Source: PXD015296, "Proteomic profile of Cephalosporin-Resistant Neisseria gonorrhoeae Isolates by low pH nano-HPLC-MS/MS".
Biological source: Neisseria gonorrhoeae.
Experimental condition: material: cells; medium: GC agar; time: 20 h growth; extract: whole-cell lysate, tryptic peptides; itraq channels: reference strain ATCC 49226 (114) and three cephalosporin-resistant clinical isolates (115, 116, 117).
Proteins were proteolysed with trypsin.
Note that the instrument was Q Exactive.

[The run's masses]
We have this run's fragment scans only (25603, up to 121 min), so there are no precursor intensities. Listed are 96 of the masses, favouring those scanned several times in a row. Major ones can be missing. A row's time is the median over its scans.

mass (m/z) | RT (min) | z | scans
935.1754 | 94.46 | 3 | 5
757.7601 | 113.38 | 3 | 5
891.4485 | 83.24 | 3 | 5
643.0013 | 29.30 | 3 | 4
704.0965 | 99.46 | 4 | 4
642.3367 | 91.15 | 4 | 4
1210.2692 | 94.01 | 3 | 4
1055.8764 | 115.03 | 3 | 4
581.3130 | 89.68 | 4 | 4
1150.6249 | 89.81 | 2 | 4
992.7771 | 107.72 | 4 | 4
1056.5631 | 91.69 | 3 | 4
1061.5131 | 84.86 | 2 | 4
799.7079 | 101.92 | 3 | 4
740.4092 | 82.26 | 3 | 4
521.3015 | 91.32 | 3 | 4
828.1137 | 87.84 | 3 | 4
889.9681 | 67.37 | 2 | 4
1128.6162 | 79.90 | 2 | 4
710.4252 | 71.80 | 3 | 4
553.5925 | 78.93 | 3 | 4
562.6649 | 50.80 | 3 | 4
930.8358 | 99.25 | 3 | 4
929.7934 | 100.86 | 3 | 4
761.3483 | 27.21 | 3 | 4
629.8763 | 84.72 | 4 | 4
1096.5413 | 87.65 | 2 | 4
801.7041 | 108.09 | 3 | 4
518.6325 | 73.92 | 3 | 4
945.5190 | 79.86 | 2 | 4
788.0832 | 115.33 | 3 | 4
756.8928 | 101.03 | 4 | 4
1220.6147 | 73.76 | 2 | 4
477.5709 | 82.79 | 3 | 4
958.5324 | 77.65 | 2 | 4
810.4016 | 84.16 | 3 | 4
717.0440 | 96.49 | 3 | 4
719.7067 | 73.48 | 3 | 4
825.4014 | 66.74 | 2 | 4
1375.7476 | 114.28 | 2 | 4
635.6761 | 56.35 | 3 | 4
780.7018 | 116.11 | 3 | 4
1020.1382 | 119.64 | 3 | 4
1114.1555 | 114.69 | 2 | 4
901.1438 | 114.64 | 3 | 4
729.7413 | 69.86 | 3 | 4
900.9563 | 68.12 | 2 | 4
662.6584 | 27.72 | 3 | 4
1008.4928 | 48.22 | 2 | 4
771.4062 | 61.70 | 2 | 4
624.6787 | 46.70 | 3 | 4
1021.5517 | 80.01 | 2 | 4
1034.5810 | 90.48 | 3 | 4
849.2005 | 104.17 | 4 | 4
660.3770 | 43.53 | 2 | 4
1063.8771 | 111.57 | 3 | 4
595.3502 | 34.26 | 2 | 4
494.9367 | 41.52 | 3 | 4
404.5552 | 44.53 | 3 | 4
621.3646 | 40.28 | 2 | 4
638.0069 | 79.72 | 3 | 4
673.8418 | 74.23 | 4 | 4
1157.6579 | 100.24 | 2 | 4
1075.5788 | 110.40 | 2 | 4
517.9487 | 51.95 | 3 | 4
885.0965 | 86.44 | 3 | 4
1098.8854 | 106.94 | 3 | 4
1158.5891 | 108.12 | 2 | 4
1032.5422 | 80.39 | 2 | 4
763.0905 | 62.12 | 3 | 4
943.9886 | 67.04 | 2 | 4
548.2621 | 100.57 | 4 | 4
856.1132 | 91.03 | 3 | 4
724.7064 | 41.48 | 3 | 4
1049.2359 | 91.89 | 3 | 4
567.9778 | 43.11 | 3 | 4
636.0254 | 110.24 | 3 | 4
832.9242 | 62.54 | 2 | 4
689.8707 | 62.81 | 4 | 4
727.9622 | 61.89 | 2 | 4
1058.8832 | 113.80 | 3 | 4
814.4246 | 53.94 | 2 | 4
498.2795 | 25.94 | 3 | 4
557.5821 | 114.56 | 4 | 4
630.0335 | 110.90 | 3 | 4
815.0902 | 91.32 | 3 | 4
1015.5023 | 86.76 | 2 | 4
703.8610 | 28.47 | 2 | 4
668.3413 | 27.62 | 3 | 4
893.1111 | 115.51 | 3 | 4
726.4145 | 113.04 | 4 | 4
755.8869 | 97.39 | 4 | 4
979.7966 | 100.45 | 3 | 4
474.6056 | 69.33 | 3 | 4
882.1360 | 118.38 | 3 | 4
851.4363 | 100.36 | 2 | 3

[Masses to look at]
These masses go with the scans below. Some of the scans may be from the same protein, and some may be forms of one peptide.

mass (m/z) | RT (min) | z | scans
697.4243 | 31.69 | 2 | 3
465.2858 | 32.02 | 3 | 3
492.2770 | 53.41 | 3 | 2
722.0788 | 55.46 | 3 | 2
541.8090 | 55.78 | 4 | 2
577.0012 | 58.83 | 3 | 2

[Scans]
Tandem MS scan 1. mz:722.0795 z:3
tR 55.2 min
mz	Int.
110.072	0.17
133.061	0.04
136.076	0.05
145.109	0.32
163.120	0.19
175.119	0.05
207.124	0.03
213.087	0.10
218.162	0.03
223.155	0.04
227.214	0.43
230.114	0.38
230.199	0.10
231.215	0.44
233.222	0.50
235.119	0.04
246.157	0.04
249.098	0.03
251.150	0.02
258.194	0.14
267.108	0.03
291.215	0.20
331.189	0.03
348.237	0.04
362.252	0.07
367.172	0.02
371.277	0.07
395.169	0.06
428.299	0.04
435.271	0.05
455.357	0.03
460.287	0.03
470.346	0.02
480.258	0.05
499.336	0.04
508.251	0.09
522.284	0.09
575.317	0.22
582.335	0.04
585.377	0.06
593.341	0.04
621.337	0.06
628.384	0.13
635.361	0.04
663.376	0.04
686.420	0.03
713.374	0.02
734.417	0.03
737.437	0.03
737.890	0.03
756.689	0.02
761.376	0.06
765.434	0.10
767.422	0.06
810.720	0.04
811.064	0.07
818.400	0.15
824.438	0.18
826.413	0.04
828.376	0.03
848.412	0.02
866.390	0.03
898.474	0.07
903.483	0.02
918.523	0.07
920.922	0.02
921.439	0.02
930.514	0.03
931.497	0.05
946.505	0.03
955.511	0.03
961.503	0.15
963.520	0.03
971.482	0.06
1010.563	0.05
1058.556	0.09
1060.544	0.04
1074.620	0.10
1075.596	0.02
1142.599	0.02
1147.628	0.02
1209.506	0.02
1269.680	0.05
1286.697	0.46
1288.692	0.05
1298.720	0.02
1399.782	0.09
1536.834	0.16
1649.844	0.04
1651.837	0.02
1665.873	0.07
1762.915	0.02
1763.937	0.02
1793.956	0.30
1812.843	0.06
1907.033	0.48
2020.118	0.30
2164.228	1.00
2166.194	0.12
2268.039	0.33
Suggested sequence: [iTRAQ4plex]-IIGAEHIPDRPSVIC[Carbamidomethyl]AK[iTRAQ4plex]
Confidence: high
Peak assignments: 291.215: y1, 362.252: y2, 522.284: y3, 635.361: y4, 918.523: y7, 1074.620: y8, 1286.697: y10, 1399.782: y11, 1536.834: y12, 1665.873: y13, 1793.956: y15, 1907.033: y16, 258.194: b1, 371.277: b2, 428.299: b3, 499.336: b4, 628.384: b5, 765.434: b6, 1269.680: y10-NH3, 824.438: y13-H2O++, 663.376: b11-H2O++, 230.199: a1, 2164.228: p, 395.169: GAEH internal, 110.072: immonium H, 145.109: intact tag
Likely also present: [iTRAQ4plex]-IIVDTYGGAAPHGGGAFSGK[iTRAQ4plex] (3+, m/z 721.72): 348.237: y2, 435.271: y3, 470.346: b3, 582.335: y4, 585.377: b4, 686.420: b5, 767.422: y7, 961.503: y9, 1058.556: y10

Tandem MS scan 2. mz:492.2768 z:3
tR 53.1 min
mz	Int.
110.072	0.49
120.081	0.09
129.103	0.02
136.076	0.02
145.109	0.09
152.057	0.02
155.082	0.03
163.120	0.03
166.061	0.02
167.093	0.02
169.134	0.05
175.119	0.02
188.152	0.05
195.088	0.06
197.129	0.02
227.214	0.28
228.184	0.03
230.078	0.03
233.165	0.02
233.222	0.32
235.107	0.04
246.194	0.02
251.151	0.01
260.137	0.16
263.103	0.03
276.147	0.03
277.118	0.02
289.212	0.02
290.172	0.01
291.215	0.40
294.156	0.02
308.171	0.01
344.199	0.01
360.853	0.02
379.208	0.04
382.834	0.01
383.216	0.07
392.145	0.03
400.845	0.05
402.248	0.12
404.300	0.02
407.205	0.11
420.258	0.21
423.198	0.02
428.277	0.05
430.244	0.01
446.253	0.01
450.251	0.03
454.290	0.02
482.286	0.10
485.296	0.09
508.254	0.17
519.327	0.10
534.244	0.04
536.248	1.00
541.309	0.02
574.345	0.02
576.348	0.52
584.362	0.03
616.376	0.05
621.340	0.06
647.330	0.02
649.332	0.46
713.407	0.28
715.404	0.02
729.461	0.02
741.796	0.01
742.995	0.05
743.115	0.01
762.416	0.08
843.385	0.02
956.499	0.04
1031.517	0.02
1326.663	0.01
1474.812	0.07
Suggested sequence: [iTRAQ4plex]-DFEIIHGVEK[iTRAQ4plex]
Confidence: high
Peak assignments: 291.215: y1, 420.258: y2, 519.327: y3, 576.348: y4, 713.407: y5, 260.137: b1, 407.205: b2, 536.248: b3, 649.332: b4, 762.416: b5, 956.499: b7, 402.248: y2-H2O, 379.208: a2, 508.254: a3, 621.340: a4, 1474.812: p, 167.093: HG-CO internal, 195.088: HG internal, 251.151: IH internal, 277.118: FE internal, 294.156: HGV internal, 308.171: IHG internal, 423.198: HGVE internal, 110.072: immonium H, 120.081: immonium F, 145.109: intact tag

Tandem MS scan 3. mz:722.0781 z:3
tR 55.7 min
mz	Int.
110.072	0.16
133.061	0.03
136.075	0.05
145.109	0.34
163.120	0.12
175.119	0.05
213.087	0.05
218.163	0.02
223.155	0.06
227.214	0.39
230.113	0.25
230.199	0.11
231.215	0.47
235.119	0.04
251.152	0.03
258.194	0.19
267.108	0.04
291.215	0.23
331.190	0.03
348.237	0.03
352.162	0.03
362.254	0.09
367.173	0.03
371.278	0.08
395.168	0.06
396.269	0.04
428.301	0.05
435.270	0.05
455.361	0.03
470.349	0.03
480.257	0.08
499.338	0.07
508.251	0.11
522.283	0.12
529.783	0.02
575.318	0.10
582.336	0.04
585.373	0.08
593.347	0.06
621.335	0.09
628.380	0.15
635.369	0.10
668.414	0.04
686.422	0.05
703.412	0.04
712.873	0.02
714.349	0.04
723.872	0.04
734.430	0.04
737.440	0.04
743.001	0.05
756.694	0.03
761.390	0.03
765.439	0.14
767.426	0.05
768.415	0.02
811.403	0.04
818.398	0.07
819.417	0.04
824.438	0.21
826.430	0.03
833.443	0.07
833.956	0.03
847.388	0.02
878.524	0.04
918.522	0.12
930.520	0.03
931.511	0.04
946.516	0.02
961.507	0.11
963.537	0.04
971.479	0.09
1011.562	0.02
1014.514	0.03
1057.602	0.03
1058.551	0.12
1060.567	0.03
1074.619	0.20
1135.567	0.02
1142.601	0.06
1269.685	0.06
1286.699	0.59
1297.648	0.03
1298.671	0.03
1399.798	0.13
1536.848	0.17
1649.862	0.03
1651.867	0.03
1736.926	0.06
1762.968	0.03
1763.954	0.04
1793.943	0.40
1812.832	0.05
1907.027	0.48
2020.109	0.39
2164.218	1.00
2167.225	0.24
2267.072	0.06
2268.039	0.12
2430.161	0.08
The same precursor as scan 1 and at about the same time. The peaks in common include that scan's y4, y7, y8, y10, y11, y12, y15 and y16.
Suggested sequence: [iTRAQ4plex]-IIGAEHIPDRPSVIC[Carbamidomethyl]AK[iTRAQ4plex]
Confidence: high
Peak assignments: 291.215: y1, 362.254: y2, 522.283: y3, 635.369: y4, 734.430: y5, 918.522: y7, 1074.619: y8, 1286.699: y10, 1399.798: y11, 1536.848: y12, 833.443: y13++, 1736.926: y14, 1793.943: y15, 1907.027: y16, 258.194: b1, 371.278: b2, 428.301: b3, 499.338: b4, 628.380: b5, 765.439: b6, 878.524: b7, 1057.602: y8-NH3, 1269.685: y10-NH3, 824.438: y13-H2O++, 230.199: a1, 737.440: a6, 2164.218: p, 395.168: GAEH internal, 110.072: immonium H, 145.109: intact tag
Likely also present: [iTRAQ4plex]-IIVDTYGGAAPHGGGAFSGK[iTRAQ4plex] (3+, m/z 721.72): 348.237: y2, 435.270: y3, 470.349: b3, 582.336: y4, 585.373: b4, 686.422: b5, 1058.551: y10

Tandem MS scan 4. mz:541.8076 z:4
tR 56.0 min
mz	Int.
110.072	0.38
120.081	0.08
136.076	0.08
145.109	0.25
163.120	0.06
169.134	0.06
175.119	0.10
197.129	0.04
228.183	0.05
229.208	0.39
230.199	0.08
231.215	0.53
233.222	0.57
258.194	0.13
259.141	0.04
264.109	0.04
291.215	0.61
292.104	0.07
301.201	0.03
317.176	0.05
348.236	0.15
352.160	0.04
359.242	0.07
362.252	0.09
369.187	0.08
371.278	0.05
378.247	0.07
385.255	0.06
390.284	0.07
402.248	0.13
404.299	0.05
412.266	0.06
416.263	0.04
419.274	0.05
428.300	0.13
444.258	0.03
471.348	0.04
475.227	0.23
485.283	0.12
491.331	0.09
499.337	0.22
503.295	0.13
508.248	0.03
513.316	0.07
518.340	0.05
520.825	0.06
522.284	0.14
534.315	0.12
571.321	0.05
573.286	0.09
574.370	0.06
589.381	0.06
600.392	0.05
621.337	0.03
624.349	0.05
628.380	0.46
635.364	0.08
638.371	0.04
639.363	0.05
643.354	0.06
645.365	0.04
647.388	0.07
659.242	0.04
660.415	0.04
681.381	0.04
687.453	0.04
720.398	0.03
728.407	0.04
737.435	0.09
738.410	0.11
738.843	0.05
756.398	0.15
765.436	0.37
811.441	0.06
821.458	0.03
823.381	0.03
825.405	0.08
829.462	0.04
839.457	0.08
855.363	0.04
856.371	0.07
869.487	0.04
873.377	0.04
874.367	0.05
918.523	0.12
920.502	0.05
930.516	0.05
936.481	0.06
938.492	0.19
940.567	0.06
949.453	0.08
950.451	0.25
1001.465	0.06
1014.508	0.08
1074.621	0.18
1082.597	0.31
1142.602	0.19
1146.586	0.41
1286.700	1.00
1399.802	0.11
The same neutral mass as scan 3, in a different charge state and at about the same time. The peaks in common include scan 3's y1, y2, y3, y4, y7, y8, y10 and y11.
Suggested sequence: [iTRAQ4plex]-IIGAEHIPDRPSVIC[Carbamidomethyl]AK[iTRAQ4plex]
Confidence: high
Peak assignments: 291.215: y1, 362.252: y2, 522.284: y3, 635.364: y4, 918.523: y7, 1074.621: y8, 1286.700: y10, 1399.802: y11, 258.194: b1, 371.278: b2, 428.300: b3, 499.337: b4, 628.380: b5, 765.436: b6, 230.199: a1, 369.187: PDR internal, 110.072: immonium H, 145.109: intact tag
Likely also present: [iTRAQ4plex]-LSASPATGVSTGQAMAAVQK[iTRAQ4plex] (4+, m/z 541.55): 416.263: b3, 419.274: y2, 503.295: b4, 518.340: y3, 589.381: y4, 660.415: y5

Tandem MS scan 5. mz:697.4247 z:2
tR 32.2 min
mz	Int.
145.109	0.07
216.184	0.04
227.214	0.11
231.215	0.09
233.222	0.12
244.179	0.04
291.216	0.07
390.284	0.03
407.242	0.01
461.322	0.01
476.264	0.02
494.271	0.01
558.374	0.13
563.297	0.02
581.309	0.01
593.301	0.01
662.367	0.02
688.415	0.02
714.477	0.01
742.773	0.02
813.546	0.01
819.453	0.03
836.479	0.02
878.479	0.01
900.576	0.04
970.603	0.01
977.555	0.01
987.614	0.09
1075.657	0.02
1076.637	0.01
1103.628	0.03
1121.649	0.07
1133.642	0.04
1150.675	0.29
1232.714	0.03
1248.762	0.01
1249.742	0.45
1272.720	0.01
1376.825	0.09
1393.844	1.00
Suggested sequence: [iTRAQ4plex]-VYSSVRPAVK[iTRAQ4plex]
Confidence: high
Peak assignments: 291.216: y1, 390.284: y2, 461.322: y3, 558.374: y4, 714.477: y5, 813.546: y6, 900.576: y7, 987.614: y8, 1150.675: y9, 244.179: b1, 407.242: b2, 494.271: b3, 581.309: b4, 836.479: b6, 1103.628: b9, 1133.642: y9-NH3, 476.264: b3-H2O, 563.297: b4-H2O, 662.367: b5-H2O, 819.453: b6-NH3, 216.184: a1, 688.415: p-H2O++, 1393.844: p, 145.109: intact tag

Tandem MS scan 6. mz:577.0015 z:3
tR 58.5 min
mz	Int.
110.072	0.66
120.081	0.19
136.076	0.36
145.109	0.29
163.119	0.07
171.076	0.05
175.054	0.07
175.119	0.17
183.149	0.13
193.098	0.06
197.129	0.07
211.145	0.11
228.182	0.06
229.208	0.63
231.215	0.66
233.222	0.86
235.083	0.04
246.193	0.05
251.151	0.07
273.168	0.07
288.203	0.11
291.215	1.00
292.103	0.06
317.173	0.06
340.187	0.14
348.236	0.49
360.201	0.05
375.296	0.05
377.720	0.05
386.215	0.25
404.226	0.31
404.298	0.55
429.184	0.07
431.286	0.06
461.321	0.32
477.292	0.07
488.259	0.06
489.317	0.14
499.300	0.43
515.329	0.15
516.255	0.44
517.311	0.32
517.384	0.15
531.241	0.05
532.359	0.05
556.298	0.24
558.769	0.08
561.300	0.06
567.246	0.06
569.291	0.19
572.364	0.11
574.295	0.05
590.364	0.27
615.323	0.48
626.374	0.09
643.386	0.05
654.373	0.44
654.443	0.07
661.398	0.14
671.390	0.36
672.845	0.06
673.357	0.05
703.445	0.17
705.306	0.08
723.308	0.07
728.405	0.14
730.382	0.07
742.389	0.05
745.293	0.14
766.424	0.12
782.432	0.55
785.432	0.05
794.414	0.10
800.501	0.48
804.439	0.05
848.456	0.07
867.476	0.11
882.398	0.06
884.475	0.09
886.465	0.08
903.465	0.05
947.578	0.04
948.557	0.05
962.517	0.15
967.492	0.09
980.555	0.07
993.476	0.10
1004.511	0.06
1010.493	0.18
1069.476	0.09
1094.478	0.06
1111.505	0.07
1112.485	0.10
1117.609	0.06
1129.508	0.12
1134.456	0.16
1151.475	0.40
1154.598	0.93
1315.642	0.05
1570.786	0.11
Suggested sequence: [iTRAQ4plex]-ATSIHQFPLEIGK[iTRAQ4plex]
Confidence: high
Peak assignments: 291.215: y1, 348.236: y2, 461.321: y3, 590.364: y4, 703.445: y5, 800.501: y6, 947.578: y7, 404.226: b3, 517.311: b4, 654.373: b5, 782.432: b6, 386.215: b3-H2O, 499.300: b4-H2O, 489.317: a4, 626.374: a5, 340.187: PLE internal, 110.072: immonium H, 120.081: immonium F, 145.109: intact tag

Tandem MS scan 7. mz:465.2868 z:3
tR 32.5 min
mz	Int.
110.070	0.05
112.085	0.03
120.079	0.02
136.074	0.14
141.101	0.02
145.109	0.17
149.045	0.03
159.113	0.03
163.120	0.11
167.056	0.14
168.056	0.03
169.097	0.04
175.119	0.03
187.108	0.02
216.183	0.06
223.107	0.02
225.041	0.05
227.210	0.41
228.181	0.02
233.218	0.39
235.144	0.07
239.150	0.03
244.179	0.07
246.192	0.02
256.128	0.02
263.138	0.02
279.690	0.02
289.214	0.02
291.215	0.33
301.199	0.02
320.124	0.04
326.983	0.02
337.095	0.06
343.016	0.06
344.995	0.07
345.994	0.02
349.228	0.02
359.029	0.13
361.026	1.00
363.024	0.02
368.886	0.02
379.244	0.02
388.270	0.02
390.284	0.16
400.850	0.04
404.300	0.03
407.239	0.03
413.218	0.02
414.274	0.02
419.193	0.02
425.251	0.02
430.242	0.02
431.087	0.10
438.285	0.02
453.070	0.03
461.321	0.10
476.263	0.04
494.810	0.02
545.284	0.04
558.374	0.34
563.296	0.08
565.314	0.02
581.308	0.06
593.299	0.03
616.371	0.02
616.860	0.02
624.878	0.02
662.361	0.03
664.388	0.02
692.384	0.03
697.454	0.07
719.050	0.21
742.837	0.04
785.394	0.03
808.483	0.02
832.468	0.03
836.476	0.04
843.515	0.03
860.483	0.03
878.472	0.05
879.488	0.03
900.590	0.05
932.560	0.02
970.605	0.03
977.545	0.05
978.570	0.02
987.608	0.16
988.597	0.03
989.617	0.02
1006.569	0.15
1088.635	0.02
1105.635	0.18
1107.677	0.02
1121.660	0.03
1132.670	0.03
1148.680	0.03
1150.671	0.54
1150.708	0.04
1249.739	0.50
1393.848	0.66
Same neutral mass as scan 5, in a different charge state and at about the same time. Shared peaks include that scan's b4, b6, y1, y2, y3, y4, y8 and y9.
Suggested sequence: [iTRAQ4plex]-VYSSVRPAVK[iTRAQ4plex]
Confidence: high
Peak assignments: 291.215: y1, 390.284: y2, 461.321: y3, 558.374: y4, 279.690: y4++, 987.608: y8, 1150.671: y9, 244.179: b1, 407.239: b2, 581.308: b4, 836.476: b6, 697.454: y5-NH3, 349.228: y5-NH3++, 1132.670: y9-H2O, 476.263: b3-H2O, 563.296: b4-H2O, 662.361: b5-H2O, 216.183: a1, 379.244: a2, 808.483: a6, 1393.848: p, 430.242: SSVR internal, 136.074: immonium Y, 145.109: intact tag

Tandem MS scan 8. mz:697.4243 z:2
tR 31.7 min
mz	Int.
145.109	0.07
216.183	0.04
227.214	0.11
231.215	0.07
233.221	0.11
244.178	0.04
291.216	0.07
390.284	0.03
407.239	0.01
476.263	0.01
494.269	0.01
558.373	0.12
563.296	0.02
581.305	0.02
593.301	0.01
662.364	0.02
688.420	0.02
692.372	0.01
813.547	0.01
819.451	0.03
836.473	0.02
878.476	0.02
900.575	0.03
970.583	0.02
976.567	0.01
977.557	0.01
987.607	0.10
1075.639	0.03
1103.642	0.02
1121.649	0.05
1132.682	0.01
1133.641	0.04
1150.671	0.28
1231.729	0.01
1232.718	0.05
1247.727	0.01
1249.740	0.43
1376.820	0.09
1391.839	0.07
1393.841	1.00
The same precursor as scan 5. Recurring here: that scan's b9, y1, y2, y4, y6, y7, y8 and y9.
Suggested sequence: [iTRAQ4plex]-VYSSVRPAVK[iTRAQ4plex]
Confidence: high
Peak assignments: 291.216: y1, 390.284: y2, 558.373: y4, 813.547: y6, 900.575: y7, 987.607: y8, 1150.671: y9, 244.178: b1, 407.239: b2, 494.269: b3, 581.305: b4, 836.473: b6, 1103.642: b9, 970.583: y8-NH3, 1133.641: y9-NH3, 476.263: b3-H2O, 563.296: b4-H2O, 662.364: b5-H2O, 819.451: b6-NH3, 216.183: a1, 1075.639: a9, 688.420: p-H2O++, 1393.841: p, 145.109: intact tag

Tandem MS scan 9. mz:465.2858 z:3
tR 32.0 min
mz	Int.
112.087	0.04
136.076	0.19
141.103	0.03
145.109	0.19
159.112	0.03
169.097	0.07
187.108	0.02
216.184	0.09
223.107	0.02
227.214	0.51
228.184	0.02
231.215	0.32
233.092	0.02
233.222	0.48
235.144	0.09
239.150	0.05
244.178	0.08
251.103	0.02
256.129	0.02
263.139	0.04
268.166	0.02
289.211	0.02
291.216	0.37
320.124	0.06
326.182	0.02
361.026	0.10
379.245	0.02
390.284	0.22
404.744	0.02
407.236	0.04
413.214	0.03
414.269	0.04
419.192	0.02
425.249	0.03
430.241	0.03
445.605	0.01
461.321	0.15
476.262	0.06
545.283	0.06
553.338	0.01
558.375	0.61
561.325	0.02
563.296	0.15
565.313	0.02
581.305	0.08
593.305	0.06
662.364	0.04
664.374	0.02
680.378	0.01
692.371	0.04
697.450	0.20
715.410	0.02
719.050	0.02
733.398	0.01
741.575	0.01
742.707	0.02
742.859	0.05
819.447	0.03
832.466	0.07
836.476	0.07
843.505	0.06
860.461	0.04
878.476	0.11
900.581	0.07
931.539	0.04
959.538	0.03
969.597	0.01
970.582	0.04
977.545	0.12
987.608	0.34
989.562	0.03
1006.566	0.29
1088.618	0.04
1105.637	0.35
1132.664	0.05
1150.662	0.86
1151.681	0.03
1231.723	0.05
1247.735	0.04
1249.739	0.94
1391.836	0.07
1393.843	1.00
The same neutral mass as scan 5, at another charge and at about the same time. Shared peaks include scan 5's b6, y1, y2, y3, y4, y7, y8 and y9.
Suggested sequence: [iTRAQ4plex]-VYSSVRPAVK[iTRAQ4plex]
Confidence: high
Peak assignments: 291.216: y1, 390.284: y2, 461.321: y3, 558.375: y4, 900.581: y7, 987.608: y8, 1150.662: y9, 244.178: b1, 581.305: b4, 680.378: b5, 836.476: b6, 697.450: y5-NH3, 969.597: y8-H2O, 970.582: y8-NH3, 1132.664: y9-H2O, 476.262: b3-H2O, 563.296: b4-H2O, 662.364: b5-H2O, 819.447: b6-NH3, 216.184: a1, 379.245: a2, 1393.843: p, 268.166: PAV internal, 430.241: SSVR internal, 112.087: immonium R-NH3, 136.076: immonium Y, 145.109: intact tag

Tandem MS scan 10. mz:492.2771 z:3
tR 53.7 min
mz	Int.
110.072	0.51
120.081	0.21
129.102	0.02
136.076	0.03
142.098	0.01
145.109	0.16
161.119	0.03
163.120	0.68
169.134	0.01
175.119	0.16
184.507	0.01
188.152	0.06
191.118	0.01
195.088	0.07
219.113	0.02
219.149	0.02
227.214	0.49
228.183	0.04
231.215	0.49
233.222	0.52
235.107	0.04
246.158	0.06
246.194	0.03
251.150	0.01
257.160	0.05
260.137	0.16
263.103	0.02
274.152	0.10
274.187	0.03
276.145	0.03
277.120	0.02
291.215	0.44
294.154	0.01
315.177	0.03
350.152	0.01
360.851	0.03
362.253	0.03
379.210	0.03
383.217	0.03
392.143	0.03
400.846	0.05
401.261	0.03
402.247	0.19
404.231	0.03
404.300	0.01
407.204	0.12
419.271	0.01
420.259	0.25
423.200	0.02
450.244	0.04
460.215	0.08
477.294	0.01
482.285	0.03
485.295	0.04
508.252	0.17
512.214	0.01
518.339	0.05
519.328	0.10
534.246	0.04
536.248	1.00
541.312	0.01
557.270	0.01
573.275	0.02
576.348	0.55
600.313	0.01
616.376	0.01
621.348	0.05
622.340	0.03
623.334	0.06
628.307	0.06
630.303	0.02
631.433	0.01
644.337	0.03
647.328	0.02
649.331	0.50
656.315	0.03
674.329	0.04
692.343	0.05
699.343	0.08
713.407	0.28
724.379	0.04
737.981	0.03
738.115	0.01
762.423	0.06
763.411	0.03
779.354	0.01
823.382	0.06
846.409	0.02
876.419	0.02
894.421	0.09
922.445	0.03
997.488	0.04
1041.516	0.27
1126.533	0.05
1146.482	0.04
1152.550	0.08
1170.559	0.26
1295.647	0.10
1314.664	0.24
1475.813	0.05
Same precursor as scan 2. Shared peaks include that scan's b3, b4, b5, y1, y2, y3, y4 and y5.
Suggested sequence: [iTRAQ4plex]-DFEIIHGVEK[iTRAQ4plex]
Confidence: high
Peak assignments: 291.215: y1, 420.259: y2, 519.328: y3, 576.348: y4, 713.407: y5, 260.137: b1, 407.204: b2, 536.248: b3, 649.331: b4, 762.423: b5, 450.244: b6++, 274.187: y1-NH3, 402.247: y2-H2O, 379.210: a2, 508.252: a3, 195.088: HG internal, 251.150: IH internal, 277.120: FE internal, 294.154: HGV internal, 423.200: HGVE internal, 110.072: immonium H, 120.081: immonium F, 145.109: intact tag

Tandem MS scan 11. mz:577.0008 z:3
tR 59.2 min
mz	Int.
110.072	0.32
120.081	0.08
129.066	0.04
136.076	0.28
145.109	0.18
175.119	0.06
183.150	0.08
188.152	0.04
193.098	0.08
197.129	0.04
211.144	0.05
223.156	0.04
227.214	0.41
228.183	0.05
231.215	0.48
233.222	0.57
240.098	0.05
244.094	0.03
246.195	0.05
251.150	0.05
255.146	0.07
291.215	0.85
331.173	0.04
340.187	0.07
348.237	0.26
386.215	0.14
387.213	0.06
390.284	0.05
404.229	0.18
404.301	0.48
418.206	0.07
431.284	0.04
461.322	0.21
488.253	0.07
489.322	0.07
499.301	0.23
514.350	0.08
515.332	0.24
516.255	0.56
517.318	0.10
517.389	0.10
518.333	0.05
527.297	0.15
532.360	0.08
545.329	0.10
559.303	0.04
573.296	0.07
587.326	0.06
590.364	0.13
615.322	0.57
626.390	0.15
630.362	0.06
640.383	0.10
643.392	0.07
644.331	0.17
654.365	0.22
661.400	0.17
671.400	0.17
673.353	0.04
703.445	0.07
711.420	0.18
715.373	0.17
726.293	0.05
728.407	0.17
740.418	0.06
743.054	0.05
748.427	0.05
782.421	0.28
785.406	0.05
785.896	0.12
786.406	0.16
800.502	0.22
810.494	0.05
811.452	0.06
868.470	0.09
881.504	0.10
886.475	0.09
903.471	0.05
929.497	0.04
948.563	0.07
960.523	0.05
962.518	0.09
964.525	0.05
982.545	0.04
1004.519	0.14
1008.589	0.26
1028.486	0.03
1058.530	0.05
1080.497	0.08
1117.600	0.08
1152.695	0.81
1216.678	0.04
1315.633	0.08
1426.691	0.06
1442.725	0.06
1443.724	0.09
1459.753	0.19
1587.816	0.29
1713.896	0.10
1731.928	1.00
The same precursor as scan 6. Recurring here: that scan's b5, b6, y1, y2, y3, y4, y5 and y6.
Suggested sequence: [iTRAQ4plex]-ATSIHQFPLEIGK[iTRAQ4plex]
Confidence: high
Peak assignments: 291.215: y1, 348.237: y2, 461.322: y3, 590.364: y4, 703.445: y5, 800.502: y6, 404.229: b3, 654.365: b5, 782.421: b6, 929.497: b7, 748.427: y12-H2O++, 386.215: b3-H2O, 499.301: b4-H2O, 188.152: a1, 340.187: PLE internal, 110.072: immonium H, 120.081: immonium F, 145.109: intact tag

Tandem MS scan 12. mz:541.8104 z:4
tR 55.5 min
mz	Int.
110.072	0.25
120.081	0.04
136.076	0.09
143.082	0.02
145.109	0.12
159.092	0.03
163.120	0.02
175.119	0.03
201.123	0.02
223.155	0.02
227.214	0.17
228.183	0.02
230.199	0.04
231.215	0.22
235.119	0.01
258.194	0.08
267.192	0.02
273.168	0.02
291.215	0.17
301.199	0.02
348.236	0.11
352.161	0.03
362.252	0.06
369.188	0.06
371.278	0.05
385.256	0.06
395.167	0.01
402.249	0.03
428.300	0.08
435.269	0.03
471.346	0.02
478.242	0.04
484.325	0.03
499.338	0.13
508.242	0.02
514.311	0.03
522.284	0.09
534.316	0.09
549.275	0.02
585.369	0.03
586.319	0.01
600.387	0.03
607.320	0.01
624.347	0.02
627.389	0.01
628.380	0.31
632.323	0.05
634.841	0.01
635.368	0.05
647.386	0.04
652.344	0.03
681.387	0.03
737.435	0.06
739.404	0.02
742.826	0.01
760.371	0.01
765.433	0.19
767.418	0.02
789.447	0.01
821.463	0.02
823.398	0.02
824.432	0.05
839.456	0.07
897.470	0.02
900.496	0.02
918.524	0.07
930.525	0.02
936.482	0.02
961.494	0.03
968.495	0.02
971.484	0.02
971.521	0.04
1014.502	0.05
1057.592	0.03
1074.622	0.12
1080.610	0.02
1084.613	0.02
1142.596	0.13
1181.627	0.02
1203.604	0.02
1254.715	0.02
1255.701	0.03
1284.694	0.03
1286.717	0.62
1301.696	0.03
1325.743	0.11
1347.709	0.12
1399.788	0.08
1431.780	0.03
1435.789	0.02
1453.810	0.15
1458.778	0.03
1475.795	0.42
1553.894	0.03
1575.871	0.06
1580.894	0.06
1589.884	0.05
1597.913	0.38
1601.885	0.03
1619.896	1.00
The same neutral mass as scan 3, in a different charge state and at about the same time. The peaks in common include that scan's b6, y1, y2, y3, y4, y7, y8 and y11.
Suggested sequence: [iTRAQ4plex]-IIGAEHIPDRPSVIC[Carbamidomethyl]AK[iTRAQ4plex]
Confidence: high
Peak assignments: 291.215: y1, 362.252: y2, 522.284: y3, 635.368: y4, 821.463: y6, 918.524: y7, 1074.622: y8, 1399.788: y11, 897.470: y15++, 258.194: b1, 371.278: b2, 428.300: b3, 499.338: b4, 628.380: b5, 765.433: b6, 1057.592: y8-NH3, 586.319: y9-H2O++, 1325.743: b11-H2O, 230.199: a1, 471.346: a4, 600.387: a5, 369.188: PDR internal, 395.167: GAEH internal, 652.344: PDRPSV internal, 110.072: immonium H, 145.109: intact tag

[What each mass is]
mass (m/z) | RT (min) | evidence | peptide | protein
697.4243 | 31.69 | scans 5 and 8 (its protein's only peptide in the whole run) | [iTRAQ4plex]-VYSSVRPAVK[iTRAQ4plex] | DUF4124 domain-containing protein (A0AB74E891) (rests on one peptide)
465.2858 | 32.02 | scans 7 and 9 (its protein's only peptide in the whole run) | [iTRAQ4plex]-VYSSVRPAVK[iTRAQ4plex] | DUF4124 domain-containing protein (A0AB74E891) (rests on one peptide)
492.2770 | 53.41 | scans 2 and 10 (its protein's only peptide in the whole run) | [iTRAQ4plex]-DFEIIHGVEK[iTRAQ4plex] | Uncharacterized protein (A0A1D3HGS2) (rests on one peptide)
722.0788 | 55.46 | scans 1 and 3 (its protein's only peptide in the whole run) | [iTRAQ4plex]-IIGAEHIPDRPSVIC[Carbamidomethyl]AK[iTRAQ4plex] | 1-acyl-sn-glycerol-3-phosphate acyltransferase (A0A1D3GBL0) (rests on one peptide)
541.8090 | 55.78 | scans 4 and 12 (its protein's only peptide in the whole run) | [iTRAQ4plex]-IIGAEHIPDRPSVIC[Carbamidomethyl]AK[iTRAQ4plex] | 1-acyl-sn-glycerol-3-phosphate acyltransferase (A0A1D3GBL0) (rests on one peptide)
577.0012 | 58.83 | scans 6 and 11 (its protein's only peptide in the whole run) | [iTRAQ4plex]-ATSIHQFPLEIGK[iTRAQ4plex] | ccsB (rests on one peptide)